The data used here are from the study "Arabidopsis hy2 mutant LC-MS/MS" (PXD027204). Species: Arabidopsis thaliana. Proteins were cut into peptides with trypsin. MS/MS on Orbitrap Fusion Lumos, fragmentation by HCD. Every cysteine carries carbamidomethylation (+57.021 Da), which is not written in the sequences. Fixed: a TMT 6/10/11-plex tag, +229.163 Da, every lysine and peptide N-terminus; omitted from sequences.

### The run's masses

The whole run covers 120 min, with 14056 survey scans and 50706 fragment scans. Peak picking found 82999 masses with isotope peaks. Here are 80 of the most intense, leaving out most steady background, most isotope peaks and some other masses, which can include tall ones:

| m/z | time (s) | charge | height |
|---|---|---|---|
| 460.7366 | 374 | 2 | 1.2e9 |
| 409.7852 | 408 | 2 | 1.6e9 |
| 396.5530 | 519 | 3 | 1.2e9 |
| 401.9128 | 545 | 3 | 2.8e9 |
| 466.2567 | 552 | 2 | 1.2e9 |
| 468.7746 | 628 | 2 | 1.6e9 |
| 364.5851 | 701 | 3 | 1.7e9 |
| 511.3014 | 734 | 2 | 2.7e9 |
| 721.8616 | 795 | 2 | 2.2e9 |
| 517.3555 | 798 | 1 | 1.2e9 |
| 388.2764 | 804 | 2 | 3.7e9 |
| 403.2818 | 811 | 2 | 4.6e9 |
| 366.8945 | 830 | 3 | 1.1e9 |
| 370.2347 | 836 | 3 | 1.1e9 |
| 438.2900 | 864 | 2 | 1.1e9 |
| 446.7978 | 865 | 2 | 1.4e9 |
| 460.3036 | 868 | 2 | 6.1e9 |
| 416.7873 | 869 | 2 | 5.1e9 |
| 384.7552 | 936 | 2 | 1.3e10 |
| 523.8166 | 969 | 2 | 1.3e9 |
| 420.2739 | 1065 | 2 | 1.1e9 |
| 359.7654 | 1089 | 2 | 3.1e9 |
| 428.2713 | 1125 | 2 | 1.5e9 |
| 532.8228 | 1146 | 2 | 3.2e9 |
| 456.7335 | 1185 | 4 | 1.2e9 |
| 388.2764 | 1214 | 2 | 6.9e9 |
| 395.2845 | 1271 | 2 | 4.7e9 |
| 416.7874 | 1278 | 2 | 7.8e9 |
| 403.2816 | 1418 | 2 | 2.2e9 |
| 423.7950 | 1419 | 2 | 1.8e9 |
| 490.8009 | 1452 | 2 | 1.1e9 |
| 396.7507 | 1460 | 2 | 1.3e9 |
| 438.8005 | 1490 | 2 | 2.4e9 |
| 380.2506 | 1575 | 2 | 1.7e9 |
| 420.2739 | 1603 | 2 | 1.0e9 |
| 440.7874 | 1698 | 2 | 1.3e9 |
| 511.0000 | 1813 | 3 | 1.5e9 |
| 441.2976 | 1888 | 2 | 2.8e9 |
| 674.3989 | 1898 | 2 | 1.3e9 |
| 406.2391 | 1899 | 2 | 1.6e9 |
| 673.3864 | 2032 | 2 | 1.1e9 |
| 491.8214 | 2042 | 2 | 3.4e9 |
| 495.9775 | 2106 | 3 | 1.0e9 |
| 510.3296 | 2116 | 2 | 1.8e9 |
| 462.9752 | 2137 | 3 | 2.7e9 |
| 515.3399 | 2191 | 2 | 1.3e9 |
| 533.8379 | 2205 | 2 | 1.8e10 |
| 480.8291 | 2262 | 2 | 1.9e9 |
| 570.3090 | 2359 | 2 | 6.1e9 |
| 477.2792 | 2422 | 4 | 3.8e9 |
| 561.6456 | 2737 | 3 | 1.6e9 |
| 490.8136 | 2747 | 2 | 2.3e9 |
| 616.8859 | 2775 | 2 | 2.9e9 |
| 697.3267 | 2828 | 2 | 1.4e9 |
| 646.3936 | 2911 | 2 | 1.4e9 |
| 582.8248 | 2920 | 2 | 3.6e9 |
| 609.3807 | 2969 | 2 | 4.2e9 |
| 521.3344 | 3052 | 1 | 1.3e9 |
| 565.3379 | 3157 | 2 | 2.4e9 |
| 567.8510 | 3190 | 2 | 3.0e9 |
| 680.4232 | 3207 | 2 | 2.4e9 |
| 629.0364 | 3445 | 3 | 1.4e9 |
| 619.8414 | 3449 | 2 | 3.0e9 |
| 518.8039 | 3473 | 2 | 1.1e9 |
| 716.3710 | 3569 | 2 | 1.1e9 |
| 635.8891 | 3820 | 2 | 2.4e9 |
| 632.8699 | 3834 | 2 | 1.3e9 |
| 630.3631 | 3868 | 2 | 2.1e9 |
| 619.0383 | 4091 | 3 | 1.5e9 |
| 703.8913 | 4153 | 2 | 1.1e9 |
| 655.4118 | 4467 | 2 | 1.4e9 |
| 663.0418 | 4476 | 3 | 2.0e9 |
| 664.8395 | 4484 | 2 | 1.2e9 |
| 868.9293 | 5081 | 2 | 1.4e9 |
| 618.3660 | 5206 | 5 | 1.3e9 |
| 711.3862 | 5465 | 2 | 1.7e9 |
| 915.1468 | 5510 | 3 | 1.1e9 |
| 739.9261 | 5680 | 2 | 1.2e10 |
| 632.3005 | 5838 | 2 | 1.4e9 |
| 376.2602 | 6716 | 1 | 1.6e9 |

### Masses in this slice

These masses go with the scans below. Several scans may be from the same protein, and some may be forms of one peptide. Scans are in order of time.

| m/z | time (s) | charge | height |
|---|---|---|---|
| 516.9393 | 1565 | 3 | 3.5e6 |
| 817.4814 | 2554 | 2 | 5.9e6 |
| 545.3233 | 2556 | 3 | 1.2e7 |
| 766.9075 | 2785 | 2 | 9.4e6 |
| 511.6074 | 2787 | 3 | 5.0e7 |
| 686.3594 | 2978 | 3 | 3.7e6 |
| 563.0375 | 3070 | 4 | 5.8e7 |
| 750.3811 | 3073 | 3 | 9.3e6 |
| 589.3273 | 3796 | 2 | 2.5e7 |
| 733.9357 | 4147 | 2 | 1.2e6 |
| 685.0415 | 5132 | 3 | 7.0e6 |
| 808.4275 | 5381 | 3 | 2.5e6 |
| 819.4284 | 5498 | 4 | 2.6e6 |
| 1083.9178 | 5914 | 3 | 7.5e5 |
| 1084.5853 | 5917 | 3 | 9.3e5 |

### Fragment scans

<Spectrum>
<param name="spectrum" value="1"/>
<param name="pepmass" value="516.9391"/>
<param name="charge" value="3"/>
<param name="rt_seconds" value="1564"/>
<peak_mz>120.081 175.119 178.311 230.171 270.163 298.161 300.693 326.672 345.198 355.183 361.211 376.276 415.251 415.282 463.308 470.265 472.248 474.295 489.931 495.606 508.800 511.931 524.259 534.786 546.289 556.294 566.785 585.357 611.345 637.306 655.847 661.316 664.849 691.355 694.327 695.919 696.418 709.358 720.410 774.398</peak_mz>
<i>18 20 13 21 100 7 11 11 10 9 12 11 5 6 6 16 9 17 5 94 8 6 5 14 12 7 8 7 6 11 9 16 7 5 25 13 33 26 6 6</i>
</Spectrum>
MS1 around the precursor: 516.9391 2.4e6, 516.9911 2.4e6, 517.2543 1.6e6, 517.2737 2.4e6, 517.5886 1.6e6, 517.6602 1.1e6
Identified fragments:
m/z 495.606: parent-CH4SO(3+)
m/z 230.171: tag ion
m/z 175.119: y1
m/z 661.316: y5
m/z 546.289: y4
m/z 566.785: b7(2+)
m/z 774.398: y6
m/z 611.345: b3-NH3
Candidate: RQNM[+15.9949]LDEIER (highly likely)
Source protein: TSA1-like protein (NAI2, Q9LSB4)

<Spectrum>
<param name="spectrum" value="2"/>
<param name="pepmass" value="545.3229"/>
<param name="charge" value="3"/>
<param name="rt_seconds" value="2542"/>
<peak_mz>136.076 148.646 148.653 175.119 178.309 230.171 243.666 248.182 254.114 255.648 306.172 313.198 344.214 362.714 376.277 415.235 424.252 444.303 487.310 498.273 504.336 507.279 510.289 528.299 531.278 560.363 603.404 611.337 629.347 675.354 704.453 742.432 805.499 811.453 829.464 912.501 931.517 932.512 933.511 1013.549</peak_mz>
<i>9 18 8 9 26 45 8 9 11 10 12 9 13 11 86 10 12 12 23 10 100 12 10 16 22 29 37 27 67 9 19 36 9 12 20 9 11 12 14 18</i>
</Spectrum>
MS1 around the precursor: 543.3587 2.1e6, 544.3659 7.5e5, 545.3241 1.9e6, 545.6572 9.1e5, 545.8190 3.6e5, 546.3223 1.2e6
Identified fragments:
m/z 504.336: y2
m/z 376.277: y1
m/z 629.347: b4
m/z 230.171: tag ion
m/z 603.404: y3
m/z 742.432: b5
m/z 611.337: b4-H2O
m/z 487.310: y2-NH3
m/z 829.464: b6
m/z 704.453: y4
m/z 1013.549: b8-H2O
m/z 528.299: b3
m/z 344.214: b1
m/z 811.453: b6-H2O
m/z 510.289: b3-H2O
m/z 912.501: b7-H2O
m/z 805.499: y5
Candidate: NPSTISTTVQK (almost certain)
Source protein: TSA1-like protein (NAI2, Q9LSB4)

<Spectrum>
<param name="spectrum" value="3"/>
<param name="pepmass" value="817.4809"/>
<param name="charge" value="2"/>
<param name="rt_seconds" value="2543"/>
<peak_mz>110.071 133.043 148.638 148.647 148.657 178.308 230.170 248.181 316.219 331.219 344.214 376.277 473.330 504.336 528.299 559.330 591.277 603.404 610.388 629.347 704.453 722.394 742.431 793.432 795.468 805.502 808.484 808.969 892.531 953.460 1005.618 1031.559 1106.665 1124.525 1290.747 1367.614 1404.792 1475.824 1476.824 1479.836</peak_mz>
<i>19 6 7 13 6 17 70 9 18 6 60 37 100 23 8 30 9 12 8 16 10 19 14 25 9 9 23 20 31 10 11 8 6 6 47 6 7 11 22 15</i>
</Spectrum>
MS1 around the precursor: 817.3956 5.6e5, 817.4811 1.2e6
Same neutral mass as scan 2, in a different charge state and at about the same time. The peaks in common include scan 2's b3, b4, b5, y1, y2, y3, y4 and y5.
Identified fragments:
m/z 230.170: tag ion
m/z 344.214: b1
m/z 1290.747: y10
m/z 376.277: y1
m/z 892.531: y6
m/z 504.336: y2
m/z 808.484: parent-H2O(2+)
m/z 808.969: parent-NH3(2+)
m/z 316.219: a1
m/z 629.347: b4
m/z 742.431: b5
m/z 603.404: y3
m/z 1005.618: y7
m/z 704.453: y4
m/z 805.502: y5
m/z 1031.559: b8
m/z 528.299: b3
m/z 1106.665: y8
Candidate: NPSTISTTVQK (almost certain)
Source protein: TSA1-like protein (NAI2, Q9LSB4)
Probably co-isolated: TLDYACGNGADCNPTHPK/3 at m/z 817.06, with y2 473.330, b3 559.330, y3 610.388, b4 722.394, b5 793.432, b6 953.460, b8 1124.525, b11 1367.614

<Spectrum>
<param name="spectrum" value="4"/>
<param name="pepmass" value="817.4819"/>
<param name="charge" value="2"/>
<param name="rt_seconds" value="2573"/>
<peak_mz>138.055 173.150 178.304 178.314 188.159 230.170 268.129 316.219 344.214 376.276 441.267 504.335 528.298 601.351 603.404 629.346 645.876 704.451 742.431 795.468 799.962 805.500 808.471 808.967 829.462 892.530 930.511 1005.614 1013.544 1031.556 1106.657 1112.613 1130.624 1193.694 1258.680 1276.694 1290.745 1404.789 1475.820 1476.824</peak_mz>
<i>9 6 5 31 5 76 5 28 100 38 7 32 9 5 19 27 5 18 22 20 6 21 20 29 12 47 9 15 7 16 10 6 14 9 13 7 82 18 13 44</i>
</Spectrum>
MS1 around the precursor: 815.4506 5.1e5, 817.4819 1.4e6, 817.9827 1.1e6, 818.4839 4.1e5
The same precursor as scan 3. Recurring here: that scan's y2, y3, y4, y5, y6, y7, y8 and y10.
Identified fragments:
m/z 344.214: b1
m/z 1290.745: y10
m/z 230.170: tag ion
m/z 892.530: y6
m/z 376.276: y1
m/z 504.335: y2
m/z 808.967: parent-NH3(2+)
m/z 316.219: a1
m/z 629.346: b4
m/z 742.431: b5
m/z 805.500: y5
m/z 808.471: parent-H2O(2+)
m/z 603.404: y3
m/z 704.451: y4
m/z 1031.556: b8
m/z 1005.614: y7
m/z 1130.624: b9
m/z 1258.680: b10
m/z 829.462: b6
m/z 1106.657: y8
m/z 1193.694: y9
m/z 528.298: b3
m/z 930.511: b7
m/z 441.267: b2
m/z 1013.544: b8-H2O
m/z 1112.613: b9-H2O
m/z 601.351: a4
m/z 645.876: y10(2+)
Candidate: NPSTISTTVQK (almost certain)
Source protein: TSA1-like protein (NAI2, Q9LSB4)

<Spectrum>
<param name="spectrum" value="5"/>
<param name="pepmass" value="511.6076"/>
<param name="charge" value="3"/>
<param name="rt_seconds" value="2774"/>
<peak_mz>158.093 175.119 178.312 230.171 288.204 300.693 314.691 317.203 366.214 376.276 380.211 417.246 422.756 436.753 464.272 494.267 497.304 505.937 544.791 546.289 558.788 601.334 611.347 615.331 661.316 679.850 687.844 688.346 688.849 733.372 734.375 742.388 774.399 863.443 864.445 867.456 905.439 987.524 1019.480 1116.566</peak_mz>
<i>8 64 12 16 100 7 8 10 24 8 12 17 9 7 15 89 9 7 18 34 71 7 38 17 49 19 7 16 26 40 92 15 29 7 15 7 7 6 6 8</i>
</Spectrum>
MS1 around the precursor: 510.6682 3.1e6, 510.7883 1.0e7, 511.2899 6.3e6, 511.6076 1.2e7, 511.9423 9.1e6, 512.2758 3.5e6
Against scan 1, this peptide measures about 15.99 Da lighter. Shared peaks include scan 1's y1, y4, y5 and y6. Shifted by that mass, divided by the ion's charge: that scan's b7(2+) to 558.788.
Identified fragments:
m/z 494.267: b6(2+)
m/z 558.788: b7(2+)
m/z 175.119: y1
m/z 661.316: y5
m/z 611.347: b3-NH3
m/z 546.289: y4
m/z 774.399: y6
m/z 679.850: b9(2+)
m/z 417.246: y3
m/z 615.331: b8(2+)
m/z 230.171: tag ion
m/z 742.388: b4-NH3
m/z 380.211: b4(2+)
m/z 497.304: b2-NH3
m/z 158.093: y1-NH3
m/z 1116.566: b7
m/z 314.691: b3(2+)
m/z 505.937: parent-NH3(3+)
m/z 905.439: y7
m/z 436.753: b5(2+)
m/z 987.524: b6
m/z 1019.480: y8
Candidate: RQNMLDEIER (almost certain)
Source protein: TSA1-like protein (NAI2, Q9LSB4)

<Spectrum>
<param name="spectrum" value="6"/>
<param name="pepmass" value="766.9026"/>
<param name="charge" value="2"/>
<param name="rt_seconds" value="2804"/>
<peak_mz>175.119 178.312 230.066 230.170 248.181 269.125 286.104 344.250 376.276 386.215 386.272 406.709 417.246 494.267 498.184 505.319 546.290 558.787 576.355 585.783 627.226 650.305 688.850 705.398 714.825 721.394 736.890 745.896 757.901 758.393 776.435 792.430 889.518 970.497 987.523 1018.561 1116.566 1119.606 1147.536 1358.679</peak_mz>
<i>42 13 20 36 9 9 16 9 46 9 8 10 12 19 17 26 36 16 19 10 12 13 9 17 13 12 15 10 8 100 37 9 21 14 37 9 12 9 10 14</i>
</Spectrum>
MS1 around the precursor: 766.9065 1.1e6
The same neutral mass as scan 5, at another charge and at about the same time. The peaks in common include scan 5's b6, b6(2+), b7, b7(2+), y1, y3 and y4.
Identified fragments:
m/z 758.393: parent-NH3(2+)
m/z 175.119: y1
m/z 987.523: b6
m/z 230.170: tag ion
m/z 546.290: y4
m/z 494.267: b6(2+)
m/z 558.787: b7(2+)
m/z 970.497: b6-NH3
m/z 417.246: y3
m/z 1116.566: b7
m/z 1147.536: y9
m/z 386.272: b1
m/z 757.901: parent-H2O(2+)
Candidate: RQNMLDEIER (highly likely)
Source protein: TSA1-like protein (NAI2, Q9LSB4)

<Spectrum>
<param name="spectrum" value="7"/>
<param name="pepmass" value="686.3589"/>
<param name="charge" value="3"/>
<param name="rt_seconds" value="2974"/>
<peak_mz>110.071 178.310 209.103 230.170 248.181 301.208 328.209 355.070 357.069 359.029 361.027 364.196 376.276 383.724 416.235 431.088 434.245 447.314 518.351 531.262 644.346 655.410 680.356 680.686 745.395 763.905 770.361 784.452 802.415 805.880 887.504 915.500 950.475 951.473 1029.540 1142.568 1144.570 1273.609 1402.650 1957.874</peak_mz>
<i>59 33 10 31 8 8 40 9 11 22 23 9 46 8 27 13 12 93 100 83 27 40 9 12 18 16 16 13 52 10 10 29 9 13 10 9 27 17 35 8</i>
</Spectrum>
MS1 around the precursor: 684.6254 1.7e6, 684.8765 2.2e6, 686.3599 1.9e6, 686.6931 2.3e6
Identified fragments:
m/z 518.351: y3
m/z 447.314: y2
m/z 531.262: b3
m/z 110.071: imm H
m/z 802.415: b6
m/z 376.276: y1
m/z 655.410: y4
m/z 328.209: y4(2+)
m/z 1402.650: b11
m/z 230.170: tag ion
m/z 915.500: b7
m/z 416.235: b2
m/z 1144.570: b9
m/z 644.346: b4
m/z 745.395: b5
m/z 1273.609: b10
m/z 770.361: b12(2+)
m/z 763.905: y12(2+)
m/z 784.452: y5
m/z 680.686: parent-NH3(3+)
m/z 1029.540: b8
m/z 887.504: a7
m/z 805.880: b13(2+)
m/z 209.103: internal HA
m/z 1142.568: y8
m/z 680.356: parent-H2O(3+)
m/z 301.208: b1
m/z 383.724: y5-H2O(2+)
Candidate: ADDLTGINDEEHAAK (almost certain)
Source protein: TSA1-like protein (NAI2, Q9LSB4)

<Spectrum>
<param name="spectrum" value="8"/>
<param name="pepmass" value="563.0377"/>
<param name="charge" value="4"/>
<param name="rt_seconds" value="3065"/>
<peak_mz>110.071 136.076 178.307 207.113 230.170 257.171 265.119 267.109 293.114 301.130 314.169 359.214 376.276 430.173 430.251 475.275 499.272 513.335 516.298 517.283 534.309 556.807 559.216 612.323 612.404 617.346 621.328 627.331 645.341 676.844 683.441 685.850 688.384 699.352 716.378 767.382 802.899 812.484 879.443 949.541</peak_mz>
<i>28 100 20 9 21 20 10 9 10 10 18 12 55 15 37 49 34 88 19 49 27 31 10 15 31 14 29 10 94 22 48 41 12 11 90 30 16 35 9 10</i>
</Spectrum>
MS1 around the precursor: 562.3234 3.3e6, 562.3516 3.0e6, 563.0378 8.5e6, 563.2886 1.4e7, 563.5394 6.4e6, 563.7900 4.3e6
Identified fragments:
m/z 136.076: imm Y
m/z 645.341: b4
m/z 716.378: b5
m/z 513.335: y2
m/z 376.276: y1
m/z 475.275: y6(2+)
m/z 517.283: b3
m/z 683.441: y4
m/z 685.850: y9(2+)
m/z 430.251: b2
m/z 812.484: y5
m/z 499.272: b3-H2O
m/z 556.807: y7(2+)
m/z 612.404: y3
m/z 767.382: y10(2+)
m/z 621.328: y8(2+)
m/z 110.071: imm H
m/z 676.844: y9-H2O(2+)
m/z 230.170: tag ion
m/z 257.171: y2(2+)
m/z 802.899: y11(2+)
m/z 612.323: y8-H2O(2+)
m/z 430.173: internal EYH
m/z 617.346: a4
m/z 688.384: a5
m/z 359.214: b1
m/z 699.352: b5-NH3
m/z 949.541: y6
m/z 559.216: internal EEYH
m/z 265.119: internal YE-CO
m/z 627.331: b4-H2O
m/z 293.114: internal YE
m/z 301.130: internal YH
m/z 879.443: b6
m/z 267.109: internal HE
Candidate: EASQAYEEYHEAVHK (almost certain)
Source protein: TSA1-like protein (NAI2, Q9LSB4)

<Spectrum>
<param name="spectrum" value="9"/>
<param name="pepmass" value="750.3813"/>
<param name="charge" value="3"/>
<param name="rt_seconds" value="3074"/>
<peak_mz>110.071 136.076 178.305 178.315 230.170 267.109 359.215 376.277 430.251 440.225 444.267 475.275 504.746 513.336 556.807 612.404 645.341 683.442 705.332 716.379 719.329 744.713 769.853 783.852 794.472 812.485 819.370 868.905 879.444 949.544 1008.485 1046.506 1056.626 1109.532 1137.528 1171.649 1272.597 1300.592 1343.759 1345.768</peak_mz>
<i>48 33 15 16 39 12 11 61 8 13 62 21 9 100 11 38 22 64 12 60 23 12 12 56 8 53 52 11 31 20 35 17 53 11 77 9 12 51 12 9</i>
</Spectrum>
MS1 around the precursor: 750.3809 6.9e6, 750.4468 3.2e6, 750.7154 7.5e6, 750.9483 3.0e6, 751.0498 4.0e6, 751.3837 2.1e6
Same neutral mass as scan 8, in a different charge state and at about the same time. Shared peaks include that scan's y1, y2, y3, y4, y5, y6, y6(2+) and y7(2+).
Identified fragments:
m/z 513.336: y2
m/z 1137.528: b8
m/z 683.442: y4
m/z 376.277: y1
m/z 716.379: b5
m/z 783.852: b11(2+)
m/z 812.485: y5
m/z 819.370: b12(2+)
m/z 1300.592: b9
m/z 110.071: imm H
m/z 230.170: tag ion
m/z 612.404: y3
m/z 1008.485: b7
m/z 136.076: imm Y
m/z 879.444: b6
m/z 719.329: b10(2+)
m/z 645.341: b4
m/z 475.275: y6(2+)
m/z 949.544: y6
m/z 1272.597: a9
m/z 267.109: internal HE
m/z 868.905: b13(2+)
m/z 1109.532: a8
m/z 359.215: b1
m/z 556.807: y7(2+)
m/z 794.472: y5-H2O
m/z 430.251: b2
Candidate: EASQAYEEYHEAVHK (almost certain)
Source protein: TSA1-like protein (NAI2, Q9LSB4)

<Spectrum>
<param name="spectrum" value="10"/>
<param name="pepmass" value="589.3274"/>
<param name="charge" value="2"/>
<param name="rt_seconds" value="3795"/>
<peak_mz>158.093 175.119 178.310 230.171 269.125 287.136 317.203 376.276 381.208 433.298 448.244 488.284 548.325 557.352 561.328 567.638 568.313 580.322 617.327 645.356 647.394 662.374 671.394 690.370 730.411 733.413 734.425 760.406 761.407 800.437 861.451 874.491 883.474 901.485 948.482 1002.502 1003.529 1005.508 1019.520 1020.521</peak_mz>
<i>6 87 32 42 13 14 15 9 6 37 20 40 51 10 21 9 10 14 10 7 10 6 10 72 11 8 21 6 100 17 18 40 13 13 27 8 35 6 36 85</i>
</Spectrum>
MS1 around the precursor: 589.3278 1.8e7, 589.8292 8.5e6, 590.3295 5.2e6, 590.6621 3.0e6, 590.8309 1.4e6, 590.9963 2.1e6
Identified fragments:
m/z 761.407: b5
m/z 175.119: y1
m/z 690.370: b4
m/z 230.171: tag ion
m/z 488.284: y4
m/z 874.491: b6
m/z 1003.529: b7
m/z 561.328: b3
m/z 448.244: b2
m/z 861.451: y7
m/z 317.203: b1
m/z 287.136: y2-NH3
m/z 580.322: parent-H2O(2+)
m/z 730.411: y6
m/z 617.327: y5
m/z 733.413: a5
m/z 158.093: y1-NH3
m/z 662.374: a4
Candidate: SMLEAIER (almost certain)
Source protein: TSA1-like protein (NAI2, Q9LSB4) (or a close relative)

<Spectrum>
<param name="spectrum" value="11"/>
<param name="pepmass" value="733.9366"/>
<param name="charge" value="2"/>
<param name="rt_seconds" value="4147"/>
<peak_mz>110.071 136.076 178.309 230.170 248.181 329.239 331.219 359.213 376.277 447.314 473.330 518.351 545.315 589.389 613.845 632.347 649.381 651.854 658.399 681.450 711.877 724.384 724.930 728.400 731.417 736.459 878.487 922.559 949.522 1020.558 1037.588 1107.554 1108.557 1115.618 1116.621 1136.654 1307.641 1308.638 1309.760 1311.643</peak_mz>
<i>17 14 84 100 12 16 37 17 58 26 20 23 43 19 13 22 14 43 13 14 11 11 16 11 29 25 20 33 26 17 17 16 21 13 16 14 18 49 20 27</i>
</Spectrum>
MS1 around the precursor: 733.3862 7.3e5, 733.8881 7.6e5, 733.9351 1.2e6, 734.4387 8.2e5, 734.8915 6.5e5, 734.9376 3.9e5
Identified fragments:
m/z 230.170: tag ion
m/z 376.277: y1
m/z 545.315: b3
m/z 331.219: b1
m/z 922.559: y7
m/z 731.417: b5
m/z 949.522: b7
m/z 447.314: y2
m/z 736.459: y5
m/z 518.351: y3
m/z 632.347: b4
m/z 878.487: b6
m/z 589.389: y4
m/z 1037.588: y8
m/z 1020.558: b8
m/z 724.930: parent-H2O(2+)
m/z 1136.654: y9
Candidate: TVDSVFAAAK (almost certain)
Source protein: TSA1-like protein (NAI2, Q9LSB4)

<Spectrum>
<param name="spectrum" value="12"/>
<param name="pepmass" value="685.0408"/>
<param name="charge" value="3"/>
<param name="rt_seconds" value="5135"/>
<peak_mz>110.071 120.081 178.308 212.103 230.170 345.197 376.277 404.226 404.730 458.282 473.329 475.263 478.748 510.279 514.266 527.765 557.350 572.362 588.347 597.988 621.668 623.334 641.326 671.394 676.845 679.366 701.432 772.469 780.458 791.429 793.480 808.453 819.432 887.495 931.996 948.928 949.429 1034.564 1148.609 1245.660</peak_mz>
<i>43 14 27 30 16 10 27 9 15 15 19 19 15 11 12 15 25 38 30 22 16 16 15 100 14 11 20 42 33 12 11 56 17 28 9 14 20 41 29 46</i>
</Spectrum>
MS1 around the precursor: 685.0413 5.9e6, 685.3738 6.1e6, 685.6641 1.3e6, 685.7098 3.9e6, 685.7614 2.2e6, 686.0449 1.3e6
Identified fragments:
m/z 671.394: b4
m/z 808.453: b5
m/z 1245.660: y12
m/z 110.071: imm H
m/z 772.469: y8
m/z 1034.564: y10
m/z 780.458: a5
m/z 212.103: internal PN
m/z 588.347: y6
m/z 1148.609: y11
m/z 887.495: y9
m/z 557.350: b3
m/z 701.432: y7
m/z 475.263: y5
m/z 623.334: y12(2+)
m/z 230.170: tag ion
m/z 641.326: b9(2+)
m/z 404.730: b5(2+)
m/z 458.282: b2
m/z 120.081: imm F
m/z 676.845: b10(2+)
m/z 791.429: b5-NH3
m/z 510.279: b7(2+)
m/z 679.366: parent-NH3(3+)
m/z 345.197: b1
m/z 404.226: y4
Candidate: DLVNHPNFDAIIAAGTR (almost certain)
Source protein: TSA1-like protein (NAI2, Q9LSB4)

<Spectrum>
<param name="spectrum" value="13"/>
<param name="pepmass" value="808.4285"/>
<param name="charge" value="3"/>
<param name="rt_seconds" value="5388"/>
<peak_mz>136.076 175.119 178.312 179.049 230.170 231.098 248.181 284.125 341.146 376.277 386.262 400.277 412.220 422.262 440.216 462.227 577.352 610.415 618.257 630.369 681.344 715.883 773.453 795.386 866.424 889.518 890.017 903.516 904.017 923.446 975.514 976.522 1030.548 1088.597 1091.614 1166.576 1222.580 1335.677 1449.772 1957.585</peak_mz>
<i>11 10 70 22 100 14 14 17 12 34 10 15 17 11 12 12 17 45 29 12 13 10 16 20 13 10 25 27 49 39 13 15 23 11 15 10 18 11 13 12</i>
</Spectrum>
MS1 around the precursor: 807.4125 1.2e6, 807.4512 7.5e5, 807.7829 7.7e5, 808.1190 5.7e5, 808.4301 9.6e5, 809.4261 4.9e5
Identified fragments:
m/z 230.170: tag ion
m/z 904.017: b14(2+) 13C
m/z 923.446: b8
m/z 618.257: y6
m/z 903.516: b14(2+)
m/z 179.049: y1
m/z 795.386: b6
m/z 284.125: internal PAD
m/z 976.522: y7 13C
m/z 866.424: b7
m/z 975.514: y7
m/z 681.344: b5
m/z 341.146: internal PADG
m/z 440.216: internal PADGV
m/z 1088.597: y8
m/z 136.076: imm Y
m/z 1335.677: b12
Candidate: SSGGYNAGLEGLLKPADGVC (highly likely)
Source protein: TSA1-like protein (NAI2, Q9LSB4)

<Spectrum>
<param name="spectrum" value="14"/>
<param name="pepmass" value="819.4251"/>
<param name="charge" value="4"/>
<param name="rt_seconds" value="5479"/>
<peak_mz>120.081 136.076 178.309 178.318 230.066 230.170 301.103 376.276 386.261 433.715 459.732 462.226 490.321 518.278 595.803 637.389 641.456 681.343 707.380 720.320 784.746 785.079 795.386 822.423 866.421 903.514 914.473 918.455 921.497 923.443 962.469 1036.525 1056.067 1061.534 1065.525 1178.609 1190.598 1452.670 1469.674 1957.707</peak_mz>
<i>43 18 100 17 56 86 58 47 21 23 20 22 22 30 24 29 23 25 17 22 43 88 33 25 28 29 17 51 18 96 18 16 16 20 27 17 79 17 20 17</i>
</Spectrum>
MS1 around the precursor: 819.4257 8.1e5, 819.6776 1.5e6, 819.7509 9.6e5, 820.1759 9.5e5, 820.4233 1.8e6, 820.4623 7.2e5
Identified fragments:
m/z 923.443: b8
m/z 230.170: tag ion
m/z 376.276: y1
m/z 120.081: imm F
m/z 795.386: b6
m/z 518.278: b4
m/z 637.389: y3
m/z 903.514: b14(2+)
m/z 866.421: b7
m/z 681.343: b5
m/z 641.456: internal GLLK
m/z 490.321: y2
m/z 1469.674: y11
m/z 136.076: imm Y
m/z 1036.525: b9
Candidate: SSGGYNAGLEGLLKP[+15.9949]ADGVCGCFNK (less likely)
Source protein: TSA1-like protein (NAI2, Q9LSB4), if the peptide is right

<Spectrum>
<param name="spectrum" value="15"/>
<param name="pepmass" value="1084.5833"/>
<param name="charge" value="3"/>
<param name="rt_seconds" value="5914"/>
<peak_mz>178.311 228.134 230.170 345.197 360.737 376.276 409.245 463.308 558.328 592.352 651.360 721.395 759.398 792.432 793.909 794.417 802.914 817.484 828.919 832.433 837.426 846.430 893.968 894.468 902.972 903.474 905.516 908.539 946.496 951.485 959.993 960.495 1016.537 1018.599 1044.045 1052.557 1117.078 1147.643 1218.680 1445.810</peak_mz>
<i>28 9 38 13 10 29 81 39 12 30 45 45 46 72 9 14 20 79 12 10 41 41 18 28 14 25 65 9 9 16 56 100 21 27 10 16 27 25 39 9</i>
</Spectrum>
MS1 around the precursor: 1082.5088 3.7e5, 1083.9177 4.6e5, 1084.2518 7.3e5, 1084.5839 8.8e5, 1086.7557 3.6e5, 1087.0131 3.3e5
Identified fragments:
m/z 960.495: b14(2+) 13C
m/z 409.245: b3(2+)
m/z 817.484: b3
m/z 792.432: y5
m/z 905.516: y6
m/z 959.993: b14(2+)
m/z 759.398: b10(2+)
m/z 721.395: y4
m/z 651.360: b8(2+)
m/z 846.430: b12(2+)
m/z 837.426: b12-H2O(2+)
m/z 463.308: y2
m/z 1218.680: y9
m/z 230.170: tag ion
m/z 592.352: y3
m/z 376.276: y1
m/z 894.468: b13-H2O(2+) 13C
m/z 1018.599: y7
m/z 1147.643: y8
m/z 903.474: b13(2+) 13C
m/z 1016.537: b15(2+)
m/z 802.914: b11(2+)
m/z 893.968: b13-H2O(2+)
m/z 951.485: b14-NH3(2+)
m/z 794.417: b11-H2O(2+) 13C
m/z 902.972: b13(2+)
m/z 345.197: b1
m/z 558.328: b6(2+)
m/z 1445.810: y11
m/z 228.134: internal IN
m/z 793.909: b11-H2O(2+)
Candidate: DKDGLQADTDSSINIAEILAEESK selected as M+2 (almost certain)
Source protein: TSA1-like protein (NAI2, Q9LSB4)

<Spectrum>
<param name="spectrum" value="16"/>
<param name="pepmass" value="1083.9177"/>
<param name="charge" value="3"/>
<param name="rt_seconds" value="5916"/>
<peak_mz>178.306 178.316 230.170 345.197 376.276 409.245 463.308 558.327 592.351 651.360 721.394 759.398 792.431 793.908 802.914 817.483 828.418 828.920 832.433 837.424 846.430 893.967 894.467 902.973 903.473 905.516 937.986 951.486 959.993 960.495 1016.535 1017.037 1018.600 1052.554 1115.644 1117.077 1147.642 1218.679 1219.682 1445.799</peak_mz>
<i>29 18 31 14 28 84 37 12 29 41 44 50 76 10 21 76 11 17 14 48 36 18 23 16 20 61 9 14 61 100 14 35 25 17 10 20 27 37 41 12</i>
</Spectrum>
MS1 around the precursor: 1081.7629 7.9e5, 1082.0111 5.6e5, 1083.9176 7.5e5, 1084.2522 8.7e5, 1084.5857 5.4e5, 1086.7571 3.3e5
Identified fragments:
m/z 960.495: b14(2+) 13C
m/z 409.245: b3(2+)
m/z 817.483: b3
m/z 792.431: y5
m/z 959.993: b14(2+)
m/z 905.516: y6
m/z 759.398: b10(2+)
m/z 837.424: b12-H2O(2+)
m/z 721.394: y4
m/z 1219.682: y9 13C
m/z 651.360: b8(2+)
m/z 1218.679: y9
m/z 463.308: y2
m/z 846.430: b12(2+)
m/z 230.170: tag ion
m/z 592.351: y3
m/z 376.276: y1
m/z 1147.642: y8
m/z 1018.600: y7
m/z 894.467: b13-H2O(2+) 13C
m/z 802.914: b11(2+)
m/z 903.473: b13(2+) 13C
m/z 893.967: b13-H2O(2+)
m/z 902.973: b13(2+)
m/z 345.197: b1
m/z 951.486: b14-NH3(2+)
m/z 1016.535: b15(2+)
m/z 1445.799: y11
m/z 558.327: b6(2+)
m/z 793.908: b11-H2O(2+)
m/z 1115.644: b6
Candidate: DKDGLQADTDSSINIAEILAEESK (almost certain)
Source protein: TSA1-like protein (NAI2, Q9LSB4)

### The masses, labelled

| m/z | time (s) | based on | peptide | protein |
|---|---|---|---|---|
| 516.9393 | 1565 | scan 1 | RQNM[+15.9949]LDEIER | NAI2 |
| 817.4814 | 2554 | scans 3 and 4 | NPSTISTTVQK | NAI2 |
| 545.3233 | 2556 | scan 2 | NPSTISTTVQK | NAI2 |
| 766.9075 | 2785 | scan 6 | RQNMLDEIER | NAI2 |
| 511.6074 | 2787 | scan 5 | RQNMLDEIER | NAI2 |
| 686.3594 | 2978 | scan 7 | ADDLTGINDEEHAAK | NAI2 |
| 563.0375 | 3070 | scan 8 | EASQAYEEYHEAVHK | NAI2 |
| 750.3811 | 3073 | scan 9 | EASQAYEEYHEAVHK | NAI2 |
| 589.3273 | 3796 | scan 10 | SMLEAIER | NAI2 (or a close relative) |
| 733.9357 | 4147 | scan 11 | TVDSVFAAAK | NAI2 |
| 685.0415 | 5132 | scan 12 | DLVNHPNFDAIIAAGTR | NAI2 |
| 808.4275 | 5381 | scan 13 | SSGGYNAGLEGLLKPADGVC | NAI2 |
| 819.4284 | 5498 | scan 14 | SSGGYNAGLEGLLKP[+15.9949]ADGVCGCFNK (only a guess) | NAI2, if the peptide is right |
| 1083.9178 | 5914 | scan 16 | DKDGLQADTDSSINIAEILAEESK | NAI2 |
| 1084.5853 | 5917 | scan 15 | DKDGLQADTDSSINIAEILAEESK selected as M+2 | NAI2 |

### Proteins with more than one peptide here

- Scans 1, 2, 3, 4, 5, 6, 7, 8, 9, 10, 11, 12, 13, 15 and 16: 9 peptides of TSA1-like protein (NAI2, Q9LSB4). These scans cover residues 209-223, 261-270, 380-387, 476-506, 512-535, 604-620, 672-681 and 728-742 of its 772 residues. 1 of the peptides could also come from a close relative. Scan 14 may belong here too.